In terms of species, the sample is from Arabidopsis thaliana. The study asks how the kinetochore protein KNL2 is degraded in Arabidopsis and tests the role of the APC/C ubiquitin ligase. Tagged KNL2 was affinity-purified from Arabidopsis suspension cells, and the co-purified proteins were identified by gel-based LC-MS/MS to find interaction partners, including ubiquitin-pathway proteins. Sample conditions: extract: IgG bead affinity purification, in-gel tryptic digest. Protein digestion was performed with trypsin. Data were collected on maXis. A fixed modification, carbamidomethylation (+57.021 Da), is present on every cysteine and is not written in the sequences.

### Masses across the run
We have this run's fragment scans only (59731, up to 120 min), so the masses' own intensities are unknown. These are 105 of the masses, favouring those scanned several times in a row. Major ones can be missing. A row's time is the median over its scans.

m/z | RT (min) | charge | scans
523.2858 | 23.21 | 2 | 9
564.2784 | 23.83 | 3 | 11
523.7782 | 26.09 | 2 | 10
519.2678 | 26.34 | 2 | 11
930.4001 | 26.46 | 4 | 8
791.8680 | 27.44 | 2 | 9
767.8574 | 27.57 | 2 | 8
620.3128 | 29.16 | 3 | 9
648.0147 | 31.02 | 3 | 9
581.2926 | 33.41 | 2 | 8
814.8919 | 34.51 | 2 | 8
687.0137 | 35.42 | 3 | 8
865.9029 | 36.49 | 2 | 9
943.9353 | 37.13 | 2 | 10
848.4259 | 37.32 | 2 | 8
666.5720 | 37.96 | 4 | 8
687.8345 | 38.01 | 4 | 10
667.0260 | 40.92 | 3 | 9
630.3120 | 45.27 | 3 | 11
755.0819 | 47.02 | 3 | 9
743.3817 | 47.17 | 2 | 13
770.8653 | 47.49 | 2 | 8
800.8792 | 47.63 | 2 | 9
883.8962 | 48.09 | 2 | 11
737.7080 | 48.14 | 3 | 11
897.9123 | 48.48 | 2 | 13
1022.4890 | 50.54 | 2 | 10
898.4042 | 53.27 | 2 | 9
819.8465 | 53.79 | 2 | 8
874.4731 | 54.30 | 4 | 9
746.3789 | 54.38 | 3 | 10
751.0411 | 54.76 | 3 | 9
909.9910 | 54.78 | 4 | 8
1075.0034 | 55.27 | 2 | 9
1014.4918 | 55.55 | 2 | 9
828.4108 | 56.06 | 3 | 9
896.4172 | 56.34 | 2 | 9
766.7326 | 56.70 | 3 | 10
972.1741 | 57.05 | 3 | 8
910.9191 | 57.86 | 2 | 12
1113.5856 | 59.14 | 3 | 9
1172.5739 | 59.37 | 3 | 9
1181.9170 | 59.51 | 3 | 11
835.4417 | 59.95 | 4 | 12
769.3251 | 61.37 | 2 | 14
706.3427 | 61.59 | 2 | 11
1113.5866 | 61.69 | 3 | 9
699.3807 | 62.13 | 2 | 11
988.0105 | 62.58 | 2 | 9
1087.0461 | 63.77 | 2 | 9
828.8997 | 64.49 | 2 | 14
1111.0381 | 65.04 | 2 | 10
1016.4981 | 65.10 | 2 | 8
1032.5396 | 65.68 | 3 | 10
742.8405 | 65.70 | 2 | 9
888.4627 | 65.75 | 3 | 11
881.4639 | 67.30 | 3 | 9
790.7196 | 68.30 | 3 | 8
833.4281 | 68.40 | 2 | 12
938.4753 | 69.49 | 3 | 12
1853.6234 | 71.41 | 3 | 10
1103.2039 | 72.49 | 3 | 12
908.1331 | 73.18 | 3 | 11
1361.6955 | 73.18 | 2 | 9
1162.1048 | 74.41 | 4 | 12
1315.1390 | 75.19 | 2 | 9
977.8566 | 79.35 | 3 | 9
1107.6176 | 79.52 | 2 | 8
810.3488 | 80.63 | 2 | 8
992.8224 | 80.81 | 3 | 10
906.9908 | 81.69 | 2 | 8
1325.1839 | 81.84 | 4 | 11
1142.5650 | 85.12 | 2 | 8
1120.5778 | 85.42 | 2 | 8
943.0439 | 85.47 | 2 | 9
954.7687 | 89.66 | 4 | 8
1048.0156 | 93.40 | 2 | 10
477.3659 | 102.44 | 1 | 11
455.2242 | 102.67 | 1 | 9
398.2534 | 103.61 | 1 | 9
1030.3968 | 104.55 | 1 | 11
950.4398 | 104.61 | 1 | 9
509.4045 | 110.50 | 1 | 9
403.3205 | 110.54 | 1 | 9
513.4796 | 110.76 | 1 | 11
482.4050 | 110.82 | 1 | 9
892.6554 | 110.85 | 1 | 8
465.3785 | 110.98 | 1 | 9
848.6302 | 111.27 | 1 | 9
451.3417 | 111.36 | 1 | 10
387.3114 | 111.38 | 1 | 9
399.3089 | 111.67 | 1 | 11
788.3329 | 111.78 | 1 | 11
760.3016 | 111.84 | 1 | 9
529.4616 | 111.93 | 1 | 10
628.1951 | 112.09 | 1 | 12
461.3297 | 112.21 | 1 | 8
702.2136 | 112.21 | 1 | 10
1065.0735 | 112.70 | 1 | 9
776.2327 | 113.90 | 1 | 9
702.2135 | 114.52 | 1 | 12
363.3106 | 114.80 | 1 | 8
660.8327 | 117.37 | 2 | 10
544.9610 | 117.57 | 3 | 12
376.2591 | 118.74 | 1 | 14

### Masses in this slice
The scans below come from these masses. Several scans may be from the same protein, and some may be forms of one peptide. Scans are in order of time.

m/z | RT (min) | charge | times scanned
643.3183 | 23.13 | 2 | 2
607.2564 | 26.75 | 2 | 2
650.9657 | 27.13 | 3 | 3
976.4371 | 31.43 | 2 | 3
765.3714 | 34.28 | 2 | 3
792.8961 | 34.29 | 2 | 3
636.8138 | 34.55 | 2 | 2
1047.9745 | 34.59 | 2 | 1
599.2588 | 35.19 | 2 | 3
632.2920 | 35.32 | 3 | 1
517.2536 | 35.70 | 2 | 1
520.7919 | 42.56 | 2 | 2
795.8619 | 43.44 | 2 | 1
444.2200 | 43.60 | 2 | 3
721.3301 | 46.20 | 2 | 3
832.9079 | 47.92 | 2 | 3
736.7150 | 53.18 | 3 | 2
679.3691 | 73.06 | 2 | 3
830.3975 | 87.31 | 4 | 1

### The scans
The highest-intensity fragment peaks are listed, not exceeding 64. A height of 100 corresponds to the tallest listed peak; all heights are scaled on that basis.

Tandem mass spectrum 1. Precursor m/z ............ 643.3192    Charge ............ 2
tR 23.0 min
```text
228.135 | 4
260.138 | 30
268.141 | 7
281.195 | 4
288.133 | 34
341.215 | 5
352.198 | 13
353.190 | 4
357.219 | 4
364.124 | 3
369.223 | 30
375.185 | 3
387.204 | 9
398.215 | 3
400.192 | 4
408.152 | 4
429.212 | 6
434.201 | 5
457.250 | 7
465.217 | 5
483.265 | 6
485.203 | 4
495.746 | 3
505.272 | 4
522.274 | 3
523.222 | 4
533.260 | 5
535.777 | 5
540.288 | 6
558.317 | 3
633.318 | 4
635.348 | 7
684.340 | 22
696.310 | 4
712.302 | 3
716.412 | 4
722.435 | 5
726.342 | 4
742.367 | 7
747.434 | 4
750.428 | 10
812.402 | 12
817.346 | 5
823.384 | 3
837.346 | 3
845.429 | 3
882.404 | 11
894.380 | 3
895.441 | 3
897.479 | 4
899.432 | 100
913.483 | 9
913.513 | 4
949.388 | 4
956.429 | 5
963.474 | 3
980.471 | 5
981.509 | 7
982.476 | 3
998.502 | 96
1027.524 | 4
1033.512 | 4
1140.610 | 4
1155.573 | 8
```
Annotated peaks: 260.14 [a2] | 288.13 [b2] | 352.20 [y3-NH3] | 369.22 [y3] | 387.20 [b3] | 429.21 [int VSQN] | 483.27 [y4] | 684.34 [y6] | 812.40 [y7] | 882.40 [y8-NH3] | 899.43 [y8] | 998.50 [y9]
Plausible peptides:
1) TWVSQNSNPPR: 0.99
Source protein: Protein SUPPRESSOR OF GENE SILENCING 3 (SGS3, Q9LDX1)

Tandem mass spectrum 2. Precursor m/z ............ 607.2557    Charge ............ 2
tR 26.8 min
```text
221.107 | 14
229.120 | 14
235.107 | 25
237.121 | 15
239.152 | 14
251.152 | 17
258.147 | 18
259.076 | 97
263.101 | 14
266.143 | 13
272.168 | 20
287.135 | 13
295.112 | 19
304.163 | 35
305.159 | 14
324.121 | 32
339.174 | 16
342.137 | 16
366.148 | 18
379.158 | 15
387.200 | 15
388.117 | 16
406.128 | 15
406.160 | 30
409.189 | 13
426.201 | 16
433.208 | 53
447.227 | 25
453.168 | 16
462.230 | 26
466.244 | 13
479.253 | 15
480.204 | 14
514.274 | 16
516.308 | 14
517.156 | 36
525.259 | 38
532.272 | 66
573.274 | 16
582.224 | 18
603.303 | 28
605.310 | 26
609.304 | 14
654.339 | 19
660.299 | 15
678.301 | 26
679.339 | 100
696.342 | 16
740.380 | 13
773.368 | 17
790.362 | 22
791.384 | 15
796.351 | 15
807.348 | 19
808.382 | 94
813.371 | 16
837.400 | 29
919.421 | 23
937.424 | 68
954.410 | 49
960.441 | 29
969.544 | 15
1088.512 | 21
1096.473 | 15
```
Annotated peaks: 259.08 [b2-H2O] | 287.14 [y2-NH3] | 304.16 [y2] | 388.12 [b3-H2O] | 406.13 [b3] | 406.16 [int EEF] | 433.21 [y3] | 517.16 [b4-H2O] | 532.27 [y4] | 679.34 [y5] | 808.38 [y6] | 919.42 [y7-H2O] | 937.42 [y7]
Plausible peptides:
1) EM(+15.99)EEFVEER: 0.99
Source protein: Protein SUPPRESSOR OF GENE SILENCING 3 (SGS3, Q9LDX1)

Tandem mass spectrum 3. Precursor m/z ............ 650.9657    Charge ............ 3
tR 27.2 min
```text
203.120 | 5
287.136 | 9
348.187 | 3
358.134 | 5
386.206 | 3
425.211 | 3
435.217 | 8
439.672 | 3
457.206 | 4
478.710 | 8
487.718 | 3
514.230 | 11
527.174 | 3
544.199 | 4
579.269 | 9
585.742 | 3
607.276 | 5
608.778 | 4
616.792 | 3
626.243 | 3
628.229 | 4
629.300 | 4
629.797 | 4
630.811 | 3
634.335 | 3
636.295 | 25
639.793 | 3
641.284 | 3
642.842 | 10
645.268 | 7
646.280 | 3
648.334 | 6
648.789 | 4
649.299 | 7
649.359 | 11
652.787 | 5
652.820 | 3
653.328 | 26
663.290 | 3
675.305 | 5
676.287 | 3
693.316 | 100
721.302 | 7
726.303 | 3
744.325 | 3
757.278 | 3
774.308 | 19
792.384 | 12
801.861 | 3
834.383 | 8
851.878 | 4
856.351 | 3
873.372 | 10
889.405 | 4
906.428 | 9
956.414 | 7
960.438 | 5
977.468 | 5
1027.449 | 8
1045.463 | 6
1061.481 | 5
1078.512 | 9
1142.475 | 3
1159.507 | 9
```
Annotated peaks: 203.12 [a2] | 287.14 [int TAN] | 348.19 [y3] | 358.13 [int ENN] | 386.21 [int VTAN] | 435.22 [y4] | 457.21 [int NNEV] | 579.27 [y6] | 636.30 [y7] | 645.27 [b6] | 675.31 [y8-H2O] | 676.29 [y8-NH3] | 693.32 [y8] | 757.28 [b7-NH3] | 774.31 [b7] | 792.38 [y9] | 851.88 [y18-H2O 2+] | 856.35 [b8-NH3] | 873.37 [b8] | 889.41 [y10-NH3] | 906.43 [y10] | 956.41 [b9-H2O] | 960.44 [y11-NH3] | 977.47 [y11] | 1027.45 [b10-H2O] | 1045.46 [b10] | 1061.48 [y12-NH3] | 1078.51 [y12] | 1142.48 [b11-NH3] | 1159.51 [b11]
Plausible peptides:
1) MVGENNEVTANVGGGSSSNK: 0.99
Source protein: Chaperone protein ClpC1, chloroplastic (CLPC1, Q9FI56)

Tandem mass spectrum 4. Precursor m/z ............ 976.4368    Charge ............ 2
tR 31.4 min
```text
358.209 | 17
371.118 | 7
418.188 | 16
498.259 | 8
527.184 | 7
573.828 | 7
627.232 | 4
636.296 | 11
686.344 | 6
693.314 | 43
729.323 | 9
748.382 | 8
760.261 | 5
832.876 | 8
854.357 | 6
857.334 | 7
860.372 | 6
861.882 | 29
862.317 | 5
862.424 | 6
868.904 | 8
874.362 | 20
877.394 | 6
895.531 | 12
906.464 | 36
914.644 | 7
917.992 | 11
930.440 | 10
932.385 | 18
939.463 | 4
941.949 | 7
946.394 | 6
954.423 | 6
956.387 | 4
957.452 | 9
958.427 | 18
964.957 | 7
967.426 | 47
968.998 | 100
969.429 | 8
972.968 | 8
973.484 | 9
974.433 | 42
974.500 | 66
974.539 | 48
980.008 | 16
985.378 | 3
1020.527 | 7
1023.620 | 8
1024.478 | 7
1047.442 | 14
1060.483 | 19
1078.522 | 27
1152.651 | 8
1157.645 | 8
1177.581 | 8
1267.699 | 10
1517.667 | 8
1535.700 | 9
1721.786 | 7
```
Annotated peaks: 418.19 [y4-NH3] | 636.30 [y7] | 693.31 [y8] | 832.88 [y17 2+] | 857.33 [b8-NH3] | 874.36 [b8] | 967.43 [precursor-H2O 2+] | 1060.48 [y12-H2O] | 1078.52 [y12] | 1177.58 [y13] | 1517.67 [b16] | 1535.70 [y16] | 1721.79 [y18]
Plausible peptides:
1) MVGENN(+0.98)EVTANVGGGSSSNK: 0.45
2) MVGEN(+0.98)NEVTANVGGGSSSNK: 0.45
Source protein: Chaperone protein ClpC1, chloroplastic (CLPC1, Q9FI56)

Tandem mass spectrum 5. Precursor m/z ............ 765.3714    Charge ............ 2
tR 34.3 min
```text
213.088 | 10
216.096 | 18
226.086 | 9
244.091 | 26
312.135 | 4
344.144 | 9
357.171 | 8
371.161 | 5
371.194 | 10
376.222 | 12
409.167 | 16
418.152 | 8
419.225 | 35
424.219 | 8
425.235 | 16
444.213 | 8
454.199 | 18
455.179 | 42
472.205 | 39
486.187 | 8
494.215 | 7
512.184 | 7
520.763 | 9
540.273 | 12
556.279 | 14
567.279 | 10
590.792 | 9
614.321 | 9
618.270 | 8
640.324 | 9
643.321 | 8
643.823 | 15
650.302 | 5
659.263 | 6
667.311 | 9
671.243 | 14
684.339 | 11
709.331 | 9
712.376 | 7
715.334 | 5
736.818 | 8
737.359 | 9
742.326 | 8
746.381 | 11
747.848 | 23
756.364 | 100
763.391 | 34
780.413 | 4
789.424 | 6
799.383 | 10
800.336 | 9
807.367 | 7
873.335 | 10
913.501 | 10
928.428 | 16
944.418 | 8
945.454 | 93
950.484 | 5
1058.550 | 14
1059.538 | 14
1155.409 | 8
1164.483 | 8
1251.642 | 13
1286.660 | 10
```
Annotated peaks: 216.10 [a2] | 226.09 [b2-H2O] | 244.09 [b2] | 344.14 [int DLD] | 357.17 [b3] | 419.23 [y4] | 454.20 [b4-H2O] | 455.18 [b4-NH3] | 472.21 [b4] | 520.76 [y9-H2O 2+] | 556.28 [y5] | 567.28 [b5-H2O] | 643.82 [y11 2+] | 667.31 [y6-NH3] | 684.34 [y6] | 715.33 [b6-NH3] | 756.36 [precursor-H2O 2+] | 928.43 [y8-NH3] | 945.45 [y8] | 1058.55 [y9] | 1286.66 [y11]
Plausible peptides:
1) QDLDIFNQHSQGK: 0.99
Source protein: Protein SUPPRESSOR OF GENE SILENCING 3 (SGS3, Q9LDX1)

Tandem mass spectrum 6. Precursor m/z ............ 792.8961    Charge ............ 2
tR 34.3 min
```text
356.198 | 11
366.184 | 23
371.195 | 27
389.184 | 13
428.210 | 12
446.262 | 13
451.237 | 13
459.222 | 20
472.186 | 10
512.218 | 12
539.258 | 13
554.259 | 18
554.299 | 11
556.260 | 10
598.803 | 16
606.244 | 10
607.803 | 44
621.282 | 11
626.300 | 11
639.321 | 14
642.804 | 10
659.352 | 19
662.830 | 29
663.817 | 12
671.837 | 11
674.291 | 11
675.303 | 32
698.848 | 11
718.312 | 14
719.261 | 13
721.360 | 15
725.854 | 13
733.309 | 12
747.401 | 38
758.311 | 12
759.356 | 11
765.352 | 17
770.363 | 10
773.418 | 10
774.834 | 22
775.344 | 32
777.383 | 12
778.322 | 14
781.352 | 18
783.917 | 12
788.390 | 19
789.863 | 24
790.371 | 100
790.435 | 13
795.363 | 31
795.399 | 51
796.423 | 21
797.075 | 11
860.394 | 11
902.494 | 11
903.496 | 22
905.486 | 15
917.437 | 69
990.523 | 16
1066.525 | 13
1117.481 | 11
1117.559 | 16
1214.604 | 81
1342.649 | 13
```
Annotated peaks: 371.20 [b3] | 459.22 [y7 2+] | 556.26 [int PSIEE] | 598.80 [y10-H2O 2+] | 607.80 [y10 2+] | 659.35 [y5] | 662.83 [y11-H2O 2+] | 671.84 [y11 2+] | 788.39 [y6] | 917.44 [y7] | 1117.56 [y9] | 1214.60 [y10] | 1342.65 [y11]
Plausible peptides:
1) LEQPSIEENQELR: 0.99
Source protein: Pumilio homolog 6, chloroplastic (APUM6, Q9C5E7)

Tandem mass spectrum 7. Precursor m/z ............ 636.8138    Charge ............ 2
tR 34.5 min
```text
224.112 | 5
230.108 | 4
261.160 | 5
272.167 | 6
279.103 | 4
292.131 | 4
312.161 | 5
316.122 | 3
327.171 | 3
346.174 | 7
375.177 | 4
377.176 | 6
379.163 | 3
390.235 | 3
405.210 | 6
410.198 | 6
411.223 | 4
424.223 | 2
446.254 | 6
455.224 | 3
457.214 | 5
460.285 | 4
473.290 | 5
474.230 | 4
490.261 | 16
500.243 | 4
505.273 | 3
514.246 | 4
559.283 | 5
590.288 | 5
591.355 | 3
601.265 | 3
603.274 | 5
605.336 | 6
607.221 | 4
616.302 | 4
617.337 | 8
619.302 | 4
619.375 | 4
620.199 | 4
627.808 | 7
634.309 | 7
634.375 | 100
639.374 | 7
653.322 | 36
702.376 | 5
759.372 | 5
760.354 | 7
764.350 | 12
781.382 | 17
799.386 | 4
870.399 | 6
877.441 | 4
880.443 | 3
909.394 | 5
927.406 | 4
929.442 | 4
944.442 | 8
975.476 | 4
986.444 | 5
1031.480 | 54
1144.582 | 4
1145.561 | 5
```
Annotated peaks: 312.16 [b3-NH3] | 327.17 [y5 2+] | 377.18 [y3] | 379.16 [int SYQ] | 405.21 [int QYI] | 474.23 [b4-H2O] | 490.26 [y4] | 603.27 [b5-NH3] | 627.81 [precursor-H2O 2+] | 653.32 [y5] | 764.35 [y6-NH3] | 781.38 [y6] | 927.41 [y7-NH3] | 944.44 [y7] | 1031.48 [y8]
Plausible peptides:
1) QLSYQYISDR: 0.99
Source protein: Chaperone protein ClpC1, chloroplastic (CLPC1, Q9FI56)

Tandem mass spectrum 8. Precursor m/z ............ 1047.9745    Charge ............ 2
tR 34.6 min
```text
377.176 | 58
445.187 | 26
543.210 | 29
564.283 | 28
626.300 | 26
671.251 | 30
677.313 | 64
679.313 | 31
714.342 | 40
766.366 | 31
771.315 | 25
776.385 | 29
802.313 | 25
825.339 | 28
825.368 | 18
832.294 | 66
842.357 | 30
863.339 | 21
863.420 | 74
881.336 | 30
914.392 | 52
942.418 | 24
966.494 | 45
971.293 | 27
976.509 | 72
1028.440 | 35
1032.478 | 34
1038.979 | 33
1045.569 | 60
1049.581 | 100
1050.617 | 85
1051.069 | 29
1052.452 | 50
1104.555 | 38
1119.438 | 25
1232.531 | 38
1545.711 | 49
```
Annotated peaks: 377.18 [y3] | 445.19 [b4] | 671.25 [b6-H2O] | 677.31 [y6] | 776.39 [y7] | 863.34 [b8] | 863.42 [y8] | 976.51 [y9] | 1038.98 [precursor-H2O 2+] | 1104.56 [y10] | 1119.44 [b10] | 1232.53 [b11]
Plausible peptides:
1) EVSEDESSQQLSVNSVSDR: 0.90
Source protein: Pumilio homolog 6, chloroplastic (APUM6, Q9C5E7)

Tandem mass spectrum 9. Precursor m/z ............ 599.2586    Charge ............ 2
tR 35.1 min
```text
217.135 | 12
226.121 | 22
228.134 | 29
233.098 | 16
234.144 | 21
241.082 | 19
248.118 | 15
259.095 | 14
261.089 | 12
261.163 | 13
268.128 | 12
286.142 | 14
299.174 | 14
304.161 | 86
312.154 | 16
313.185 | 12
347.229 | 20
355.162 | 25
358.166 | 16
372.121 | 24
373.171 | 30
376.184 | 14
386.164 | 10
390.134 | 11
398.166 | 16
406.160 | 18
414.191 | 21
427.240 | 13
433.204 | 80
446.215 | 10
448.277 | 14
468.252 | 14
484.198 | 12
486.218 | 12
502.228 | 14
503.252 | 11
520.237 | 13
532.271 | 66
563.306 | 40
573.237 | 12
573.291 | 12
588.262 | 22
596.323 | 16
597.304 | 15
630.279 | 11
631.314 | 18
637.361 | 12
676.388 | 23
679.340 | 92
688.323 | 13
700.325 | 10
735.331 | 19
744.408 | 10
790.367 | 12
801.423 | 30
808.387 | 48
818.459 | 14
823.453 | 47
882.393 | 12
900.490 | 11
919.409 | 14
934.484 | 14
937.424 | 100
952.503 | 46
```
Compared with scan 2, this peptide measures about 15.99 Da lighter. Recurring here: that scan's y2, y3, y4, y5, y6 and y7. Shifted by that mass: scan 2's b3 to 390.13.
Annotated peaks: 233.10 [a2] | 261.09 [b2] | 304.16 [y2] | 372.12 [b3-H2O] | 376.18 [int EFV] | 390.13 [b3] | 406.16 [int EEF] | 433.20 [y3] | 532.27 [y4] | 679.34 [y5] | 790.37 [y6-H2O] | 808.39 [y6] | 919.41 [y7-H2O] | 937.42 [y7]
Plausible peptides:
1) EMEEFVEER: 0.99
Source protein: Protein SUPPRESSOR OF GENE SILENCING 3 (SGS3, Q9LDX1)
Probably co-isolated: DKEFLDTISK [z=2] - 234.14 [y2] | 347.23 [y3] | 373.17 [b3] | 448.28 [y4] | 520.24 [b4] | 563.31 [y5] | 676.39 [y6] | 823.45 [y7] | 952.50 [y8]

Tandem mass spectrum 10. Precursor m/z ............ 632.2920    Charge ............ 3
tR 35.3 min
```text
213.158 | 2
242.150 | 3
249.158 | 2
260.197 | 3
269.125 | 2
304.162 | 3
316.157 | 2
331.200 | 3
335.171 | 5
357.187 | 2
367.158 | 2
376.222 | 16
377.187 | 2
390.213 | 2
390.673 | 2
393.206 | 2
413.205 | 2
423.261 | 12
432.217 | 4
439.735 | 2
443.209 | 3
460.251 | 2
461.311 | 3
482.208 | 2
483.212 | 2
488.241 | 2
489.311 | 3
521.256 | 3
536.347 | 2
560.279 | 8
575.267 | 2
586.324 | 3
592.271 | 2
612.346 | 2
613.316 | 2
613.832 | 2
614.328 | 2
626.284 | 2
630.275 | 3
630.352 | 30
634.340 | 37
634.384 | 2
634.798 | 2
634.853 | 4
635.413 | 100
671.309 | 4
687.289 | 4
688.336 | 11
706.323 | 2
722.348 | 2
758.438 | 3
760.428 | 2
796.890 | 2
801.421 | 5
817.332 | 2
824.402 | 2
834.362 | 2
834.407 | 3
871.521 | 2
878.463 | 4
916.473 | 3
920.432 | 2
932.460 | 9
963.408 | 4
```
Annotated peaks: 304.16 [y2] | 432.22 [y3] | 482.21 [b8 2+] | 560.28 [y4] | 626.28 [precursor-H2O 3+] | 671.31 [y5-NH3] | 687.29 [b6] | 688.34 [y5] | 801.42 [y6] | 817.33 [b7-NH3] | 834.36 [b7] | 932.46 [y7] | 963.41 [b8]
Plausible peptides:
1) DAKEENFEMLQQQER: 0.99
Source protein: Protein SUPPRESSOR OF GENE SILENCING 3 (SGS3, Q9LDX1)

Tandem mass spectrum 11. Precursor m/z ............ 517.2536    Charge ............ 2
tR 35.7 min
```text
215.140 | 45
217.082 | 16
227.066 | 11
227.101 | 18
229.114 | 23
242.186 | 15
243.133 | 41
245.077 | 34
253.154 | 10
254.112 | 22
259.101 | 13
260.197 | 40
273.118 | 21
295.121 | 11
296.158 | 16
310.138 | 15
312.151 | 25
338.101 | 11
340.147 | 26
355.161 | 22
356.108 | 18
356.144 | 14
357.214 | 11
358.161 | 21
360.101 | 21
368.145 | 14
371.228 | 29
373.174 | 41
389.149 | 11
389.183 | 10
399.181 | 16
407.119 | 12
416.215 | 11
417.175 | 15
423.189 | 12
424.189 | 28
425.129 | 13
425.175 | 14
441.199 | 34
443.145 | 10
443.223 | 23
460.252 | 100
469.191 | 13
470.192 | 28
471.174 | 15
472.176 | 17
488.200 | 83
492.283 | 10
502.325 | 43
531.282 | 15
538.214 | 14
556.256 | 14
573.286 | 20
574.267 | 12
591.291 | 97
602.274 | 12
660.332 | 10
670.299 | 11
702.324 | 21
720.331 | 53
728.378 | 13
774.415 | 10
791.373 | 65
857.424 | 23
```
Annotated peaks: 215.14 [a2] | 243.13 [b2] | 273.12 [y2-NH3] | 296.16 [b3-H2O] | 389.15 [int AEMG] | 443.22 [y4-NH3] | 460.25 [y4] | 573.29 [y5-H2O] | 574.27 [y5-NH3] | 591.29 [y5] | 702.32 [y6-H2O] | 720.33 [y6] | 791.37 [y7]
Plausible peptides:
1) ELAEMGLDR: 0.85
Source protein: Protein SUPPRESSOR OF GENE SILENCING 3 (SGS3, Q9LDX1)

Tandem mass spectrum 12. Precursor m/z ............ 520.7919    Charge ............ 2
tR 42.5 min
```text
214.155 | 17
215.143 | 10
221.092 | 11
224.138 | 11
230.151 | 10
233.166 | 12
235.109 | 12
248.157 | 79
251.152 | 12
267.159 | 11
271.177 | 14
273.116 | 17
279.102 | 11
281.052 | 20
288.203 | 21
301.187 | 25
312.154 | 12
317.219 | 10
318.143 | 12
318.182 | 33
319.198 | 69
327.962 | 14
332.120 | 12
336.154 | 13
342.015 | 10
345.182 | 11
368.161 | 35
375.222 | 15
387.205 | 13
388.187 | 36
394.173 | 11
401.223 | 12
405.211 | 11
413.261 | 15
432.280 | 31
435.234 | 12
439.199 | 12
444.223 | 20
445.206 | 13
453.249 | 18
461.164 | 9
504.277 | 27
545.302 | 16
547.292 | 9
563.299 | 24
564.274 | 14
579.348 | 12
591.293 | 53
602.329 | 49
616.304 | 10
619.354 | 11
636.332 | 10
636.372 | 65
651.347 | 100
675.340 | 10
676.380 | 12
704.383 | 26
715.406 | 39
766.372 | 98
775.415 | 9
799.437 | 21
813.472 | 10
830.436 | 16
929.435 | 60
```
Annotated peaks: 214.16 [a2] | 224.14 [b2-H2O] | 230.15 [y2-H2O] | 248.16 [y2] | 301.19 [y3-H2O] | 318.18 [int GFL] | 319.20 [y3] | 368.16 [int YGF] | 387.21 [b3-H2O] | 388.19 [b3-NH3] | 405.21 [b3] | 432.28 [y4] | 444.22 [b4-H2O] | 445.21 [b4-NH3] | 579.35 [y5] | 591.29 [b5-H2O] | 619.35 [y6-NH3] | 636.37 [y6] | 704.38 [b6-H2O] | 775.42 [b7-H2O] | 799.44 [y7]
Plausible peptides:
1) QLYGFLATK: 0.99
Source protein: Protein SUPPRESSOR OF GENE SILENCING 3 (SGS3, Q9LDX1)

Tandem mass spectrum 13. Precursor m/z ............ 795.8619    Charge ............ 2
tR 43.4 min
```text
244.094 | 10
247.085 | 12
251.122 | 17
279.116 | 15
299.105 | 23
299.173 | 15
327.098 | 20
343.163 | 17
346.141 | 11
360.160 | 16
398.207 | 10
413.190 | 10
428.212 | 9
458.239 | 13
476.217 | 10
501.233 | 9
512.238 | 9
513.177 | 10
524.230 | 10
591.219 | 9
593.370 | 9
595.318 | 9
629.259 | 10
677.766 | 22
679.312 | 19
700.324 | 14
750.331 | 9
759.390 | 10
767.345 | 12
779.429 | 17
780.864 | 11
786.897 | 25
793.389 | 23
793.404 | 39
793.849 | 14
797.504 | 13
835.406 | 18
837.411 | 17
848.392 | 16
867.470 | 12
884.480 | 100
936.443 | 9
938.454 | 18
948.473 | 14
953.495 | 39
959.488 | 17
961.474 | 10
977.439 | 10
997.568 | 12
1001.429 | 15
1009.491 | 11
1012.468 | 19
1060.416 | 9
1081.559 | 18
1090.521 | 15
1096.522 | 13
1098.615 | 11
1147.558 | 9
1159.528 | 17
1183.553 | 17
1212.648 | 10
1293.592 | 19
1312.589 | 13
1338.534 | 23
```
Annotated peaks: 251.12 [a2] | 279.12 [b2] | 837.41 [y7] | 938.45 [y8] | 1009.49 [y9] | 1096.52 [y10] | 1183.55 [y11] | 1312.59 [y12]
Plausible peptides:
1) MFESSATGYLEAER: 0.90
Source protein: Protein SUPPRESSOR OF GENE SILENCING 3 (SGS3, Q9LDX1)

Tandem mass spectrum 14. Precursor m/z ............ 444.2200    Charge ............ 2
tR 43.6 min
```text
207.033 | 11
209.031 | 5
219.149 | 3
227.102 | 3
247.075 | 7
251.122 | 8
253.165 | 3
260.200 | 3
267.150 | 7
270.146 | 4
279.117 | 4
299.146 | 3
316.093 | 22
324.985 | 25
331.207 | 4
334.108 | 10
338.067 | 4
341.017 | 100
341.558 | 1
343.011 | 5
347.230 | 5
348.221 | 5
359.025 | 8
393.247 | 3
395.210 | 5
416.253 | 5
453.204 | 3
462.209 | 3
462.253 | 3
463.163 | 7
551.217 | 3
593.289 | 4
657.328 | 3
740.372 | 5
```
Annotated peaks: 260.20 [y2] | 267.15 [a2] | 347.23 [y3] | 462.25 [y4] | 593.29 [y5] | 740.37 [y6]
Plausible peptides:
1) FFMDSIK: 0.90
Source protein: Protein SUPPRESSOR OF GENE SILENCING 3 (SGS3, Q9LDX1)

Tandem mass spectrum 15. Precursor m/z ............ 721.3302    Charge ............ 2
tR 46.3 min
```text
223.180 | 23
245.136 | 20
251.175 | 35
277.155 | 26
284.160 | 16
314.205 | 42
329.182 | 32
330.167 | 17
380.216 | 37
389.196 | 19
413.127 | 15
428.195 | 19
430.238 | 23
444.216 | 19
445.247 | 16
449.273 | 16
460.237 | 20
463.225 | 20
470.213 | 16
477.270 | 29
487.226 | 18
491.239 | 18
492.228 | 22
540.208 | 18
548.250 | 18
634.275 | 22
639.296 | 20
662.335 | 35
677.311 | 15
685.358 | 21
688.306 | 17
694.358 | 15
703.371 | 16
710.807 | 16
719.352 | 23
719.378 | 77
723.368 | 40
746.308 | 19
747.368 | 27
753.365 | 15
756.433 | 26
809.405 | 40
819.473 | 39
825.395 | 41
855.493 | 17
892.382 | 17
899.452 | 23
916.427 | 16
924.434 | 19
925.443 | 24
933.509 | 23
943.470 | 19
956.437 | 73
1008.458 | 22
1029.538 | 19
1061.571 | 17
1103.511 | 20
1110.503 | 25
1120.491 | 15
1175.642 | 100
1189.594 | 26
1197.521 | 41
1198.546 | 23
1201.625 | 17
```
Annotated peaks: 245.14 [b2] | 492.23 [y4] | 639.30 [y5] | 809.41 [y7] | 924.43 [y8] | 1110.50 [y10] | 1197.52 [y11]
Plausible peptides:
1) LMSDADGLFSEEK: 0.90
Source protein: Brefeldin A-inhibited guanine nucleotide-exchange protein 2 (BIG2, Q9LZX8)

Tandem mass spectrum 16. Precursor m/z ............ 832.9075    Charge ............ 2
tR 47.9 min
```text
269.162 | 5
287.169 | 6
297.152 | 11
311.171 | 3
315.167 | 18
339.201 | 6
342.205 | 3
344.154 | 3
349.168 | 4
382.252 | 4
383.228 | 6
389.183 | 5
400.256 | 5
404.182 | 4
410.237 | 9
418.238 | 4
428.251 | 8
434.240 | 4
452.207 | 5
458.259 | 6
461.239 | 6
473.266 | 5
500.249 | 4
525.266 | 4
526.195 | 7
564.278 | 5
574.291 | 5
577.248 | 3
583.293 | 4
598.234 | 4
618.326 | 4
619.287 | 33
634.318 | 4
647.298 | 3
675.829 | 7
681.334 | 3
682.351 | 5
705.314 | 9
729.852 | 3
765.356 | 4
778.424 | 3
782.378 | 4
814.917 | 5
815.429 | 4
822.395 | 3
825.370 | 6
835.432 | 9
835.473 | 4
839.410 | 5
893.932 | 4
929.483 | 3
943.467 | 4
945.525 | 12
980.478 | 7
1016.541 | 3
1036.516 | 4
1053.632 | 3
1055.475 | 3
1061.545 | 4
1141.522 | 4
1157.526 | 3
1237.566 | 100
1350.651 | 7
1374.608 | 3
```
Annotated peaks: 287.17 [a4] | 297.15 [b4-H2O] | 315.17 [b4] | 400.26 [a5] | 410.24 [b5-H2O] | 428.25 [b5] | 619.29 [y10 2+] | 675.83 [y11 2+] | 681.33 [y5] | 980.48 [y8] | 1237.57 [y10] | 1350.65 [y11]
Plausible peptides:
1) GASVIPCGEIYGQWK: 0.90
Source protein: Protein SUPPRESSOR OF GENE SILENCING 3 (SGS3, Q9LDX1)

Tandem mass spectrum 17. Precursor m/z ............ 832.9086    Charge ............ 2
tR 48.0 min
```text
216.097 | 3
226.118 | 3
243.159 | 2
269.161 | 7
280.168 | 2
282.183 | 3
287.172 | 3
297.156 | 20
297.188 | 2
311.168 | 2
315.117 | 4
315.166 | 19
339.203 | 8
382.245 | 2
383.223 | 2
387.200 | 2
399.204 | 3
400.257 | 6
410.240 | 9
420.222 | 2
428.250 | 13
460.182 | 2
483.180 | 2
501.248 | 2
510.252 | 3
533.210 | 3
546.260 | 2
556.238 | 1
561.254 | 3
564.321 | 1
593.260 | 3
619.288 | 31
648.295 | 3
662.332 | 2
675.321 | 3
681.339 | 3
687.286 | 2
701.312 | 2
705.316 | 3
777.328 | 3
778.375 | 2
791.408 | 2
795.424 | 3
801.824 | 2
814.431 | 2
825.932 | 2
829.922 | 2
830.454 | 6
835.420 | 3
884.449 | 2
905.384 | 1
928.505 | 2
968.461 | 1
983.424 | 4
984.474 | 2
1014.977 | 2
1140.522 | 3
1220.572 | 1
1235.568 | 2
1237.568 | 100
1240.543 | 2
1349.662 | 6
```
The same precursor as scan 16 and at about the same time. Shared peaks include scan 16's b4, b5, y5, y10 and y10 2+.
Annotated peaks: 216.10 [b3] | 287.17 [a4] | 297.16 [b4-H2O] | 315.17 [b4] | 400.26 [a5] | 410.24 [b5-H2O] | 428.25 [b5] | 501.25 [y4-NH3] | 619.29 [y10 2+] | 681.34 [y5] | 984.47 [b10] | 1140.52 [y9] | 1237.57 [y10]
Plausible peptides:
1) GASVIPCGEIYGQWK: 0.90
Source protein: Protein SUPPRESSOR OF GENE SILENCING 3 (SGS3, Q9LDX1)

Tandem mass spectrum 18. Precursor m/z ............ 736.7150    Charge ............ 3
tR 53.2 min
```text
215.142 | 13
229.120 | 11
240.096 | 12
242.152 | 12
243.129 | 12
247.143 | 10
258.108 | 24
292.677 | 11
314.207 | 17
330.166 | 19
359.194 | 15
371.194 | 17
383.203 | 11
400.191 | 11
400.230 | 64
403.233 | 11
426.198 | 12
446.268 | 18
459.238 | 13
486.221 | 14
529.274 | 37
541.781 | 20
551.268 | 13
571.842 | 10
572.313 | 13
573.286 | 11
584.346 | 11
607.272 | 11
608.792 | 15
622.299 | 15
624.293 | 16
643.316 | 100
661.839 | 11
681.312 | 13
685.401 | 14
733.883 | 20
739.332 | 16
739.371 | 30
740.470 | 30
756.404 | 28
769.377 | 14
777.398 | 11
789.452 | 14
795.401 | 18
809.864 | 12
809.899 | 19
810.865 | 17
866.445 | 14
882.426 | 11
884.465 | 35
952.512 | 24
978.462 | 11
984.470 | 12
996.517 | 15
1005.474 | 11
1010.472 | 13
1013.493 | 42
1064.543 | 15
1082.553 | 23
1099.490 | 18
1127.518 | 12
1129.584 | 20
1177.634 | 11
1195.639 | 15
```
Annotated peaks: 229.12 [int LD] | 242.15 [int QI] | 258.11 [int EQ] | 314.21 [int LSI] | 330.17 [int SIE] | 371.19 [int IEQ] | 383.20 [y3-NH3] | 400.23 [y3] | 529.27 [y4] | 541.78 [b10 2+] | 643.32 [y5] | 739.37 [y6-NH3] | 756.40 [y6] | 777.40 [b7-H2O] | 795.40 [b7] | 866.45 [y7-H2O] | 882.43 [b8] | 884.47 [y7] | 1013.49 [y8] | 1064.54 [b10-H2O] | 1082.55 [b10] | 1177.63 [b11-H2O] | 1195.64 [b11]
Plausible peptides:
1) KFFGSLDSLSIEQINEPQR: 0.99
Source protein: Protein SUPPRESSOR OF GENE SILENCING 3 (SGS3, Q9LDX1)

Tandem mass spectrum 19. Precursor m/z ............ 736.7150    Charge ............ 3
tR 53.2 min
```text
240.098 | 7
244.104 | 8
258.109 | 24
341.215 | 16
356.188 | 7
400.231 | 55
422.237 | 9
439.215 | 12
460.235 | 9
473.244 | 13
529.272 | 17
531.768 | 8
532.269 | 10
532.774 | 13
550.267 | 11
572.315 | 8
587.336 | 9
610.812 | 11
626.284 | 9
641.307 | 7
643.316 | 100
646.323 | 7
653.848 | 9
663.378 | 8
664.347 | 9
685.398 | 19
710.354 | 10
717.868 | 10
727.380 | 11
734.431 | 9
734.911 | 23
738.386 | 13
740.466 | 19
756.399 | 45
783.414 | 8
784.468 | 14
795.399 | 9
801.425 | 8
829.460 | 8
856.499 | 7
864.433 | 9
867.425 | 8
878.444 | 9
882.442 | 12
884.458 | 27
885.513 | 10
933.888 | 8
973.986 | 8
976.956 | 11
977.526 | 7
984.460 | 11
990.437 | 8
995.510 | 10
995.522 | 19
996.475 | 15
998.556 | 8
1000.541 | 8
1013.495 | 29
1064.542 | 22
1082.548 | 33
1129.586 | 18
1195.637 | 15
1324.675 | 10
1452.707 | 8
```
Same precursor as scan 18 and at about the same time. The peaks in common include that scan's b10, b11, y3, y4, y5, y6, y7 and y8.
Annotated peaks: 240.10 [int EQ-H2O] | 258.11 [int EQ] | 400.23 [y3] | 529.27 [y4] | 532.77 [b10-H2O 2+] | 550.27 [b5-NH3] | 626.28 [y5-NH3] | 643.32 [y5] | 717.87 [b13-H2O 2+] | 738.39 [y6-H2O] | 756.40 [y6] | 783.41 [b14 2+] | 795.40 [b7] | 864.43 [b8-H2O] | 867.43 [y7-NH3] | 882.44 [b8] | 884.46 [y7] | 995.52 [b9] | 996.48 [y8-NH3] | 1013.50 [y8] | 1064.54 [b10-H2O] | 1082.55 [b10] | 1195.64 [b11] | 1324.68 [b12]
Plausible peptides:
1) KFFGSLDSLSIEQINEPQR: 0.99
Source protein: Protein SUPPRESSOR OF GENE SILENCING 3 (SGS3, Q9LDX1)
Probably co-isolated: NLLDETVLVNSPR [z=2] - 473.24 [y4] | 572.32 [y5] | 685.40 [y6] | 784.47 [y7] | 885.51 [y8] | 1129.59 [y10]

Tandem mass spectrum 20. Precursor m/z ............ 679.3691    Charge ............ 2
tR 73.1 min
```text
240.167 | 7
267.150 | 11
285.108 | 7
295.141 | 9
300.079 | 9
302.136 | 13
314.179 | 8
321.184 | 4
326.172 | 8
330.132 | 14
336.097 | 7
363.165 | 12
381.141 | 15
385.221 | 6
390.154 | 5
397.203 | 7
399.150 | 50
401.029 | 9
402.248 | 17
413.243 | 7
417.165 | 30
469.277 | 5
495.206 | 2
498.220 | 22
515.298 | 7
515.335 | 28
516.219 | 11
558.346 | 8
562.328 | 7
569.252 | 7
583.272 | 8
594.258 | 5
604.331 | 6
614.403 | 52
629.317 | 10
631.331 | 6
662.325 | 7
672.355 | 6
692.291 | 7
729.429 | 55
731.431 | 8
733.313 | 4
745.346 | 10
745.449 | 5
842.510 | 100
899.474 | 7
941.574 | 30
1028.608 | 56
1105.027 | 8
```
Annotated peaks: 302.14 [b3] | 399.15 [b4-H2O] | 417.17 [b4] | 558.35 [y4] | 899.47 [b8] | 941.57 [y7]
Plausible peptides:
1) TAEDNRIVRQR: 0.90
Source protein: Protein SUPPRESSOR OF GENE SILENCING 3 (SGS3, Q9LDX1)

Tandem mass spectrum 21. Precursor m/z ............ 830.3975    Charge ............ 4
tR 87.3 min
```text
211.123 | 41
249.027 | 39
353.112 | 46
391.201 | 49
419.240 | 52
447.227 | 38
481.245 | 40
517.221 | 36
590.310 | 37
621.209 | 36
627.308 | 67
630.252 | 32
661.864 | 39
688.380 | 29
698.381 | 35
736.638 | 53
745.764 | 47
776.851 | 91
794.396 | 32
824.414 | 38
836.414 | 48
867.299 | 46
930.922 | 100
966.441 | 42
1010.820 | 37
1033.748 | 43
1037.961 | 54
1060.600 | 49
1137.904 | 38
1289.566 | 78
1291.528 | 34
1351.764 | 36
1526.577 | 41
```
Annotated peaks: none made
Plausible peptides: no reliable match

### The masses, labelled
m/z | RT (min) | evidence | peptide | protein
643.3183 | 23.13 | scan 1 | TWVSQNSNPPR | SGS3
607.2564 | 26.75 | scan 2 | EM(+15.99)EEFVEER | SGS3
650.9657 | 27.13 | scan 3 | MVGENNEVTANVGGGSSSNK | CLPC1
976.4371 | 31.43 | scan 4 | MVGENN(+0.98)EVTANVGGGSSSNK (site uncertain) | CLPC1
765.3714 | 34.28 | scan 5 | QDLDIFNQHSQGK | SGS3
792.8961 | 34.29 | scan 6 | LEQPSIEENQELR | APUM6
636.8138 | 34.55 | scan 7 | QLSYQYISDR | CLPC1
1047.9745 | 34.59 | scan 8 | EVSEDESSQQLSVNSVSDR | APUM6
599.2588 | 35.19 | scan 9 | EMEEFVEER | SGS3
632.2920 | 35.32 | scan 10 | DAKEENFEMLQQQER | SGS3
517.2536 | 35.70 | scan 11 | ELAEMGLDR | SGS3
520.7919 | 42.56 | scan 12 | QLYGFLATK | SGS3
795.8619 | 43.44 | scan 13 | MFESSATGYLEAER | SGS3
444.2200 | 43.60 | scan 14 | FFMDSIK | SGS3
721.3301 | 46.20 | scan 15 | LMSDADGLFSEEK | BIG2
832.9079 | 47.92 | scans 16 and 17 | GASVIPCGEIYGQWK | SGS3
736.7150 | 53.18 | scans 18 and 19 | KFFGSLDSLSIEQINEPQR | SGS3
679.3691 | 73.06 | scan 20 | TAEDNRIVRQR | SGS3
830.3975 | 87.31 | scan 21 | not assigned | -

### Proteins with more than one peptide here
- Scans 1, 2, 5, 9, 10, 11, 12, 13, 14, 16, 17, 18, 19 and 20: 11 peptides of Protein SUPPRESSOR OF GENE SILENCING 3 (SGS3, Q9LDX1). These scans cover residues 62-72, 206-224, 276-290, 358-371, 375-383, 399-420, 479-489, 507-513, 520-534 and 570-578 of its 625 residues.
- Scans 3, 4 and 7: 2 peptides of Chaperone protein ClpC1, chloroplastic (CLPC1, Q9FI56). These scans cover residues 234-253 and 470-479 of its 929 residues.
- Scans 6 and 8: 2 peptides of Pumilio homolog 6, chloroplastic (APUM6, Q9C5E7). These scans cover residues 127-145 and 848-860 of its 861 residues.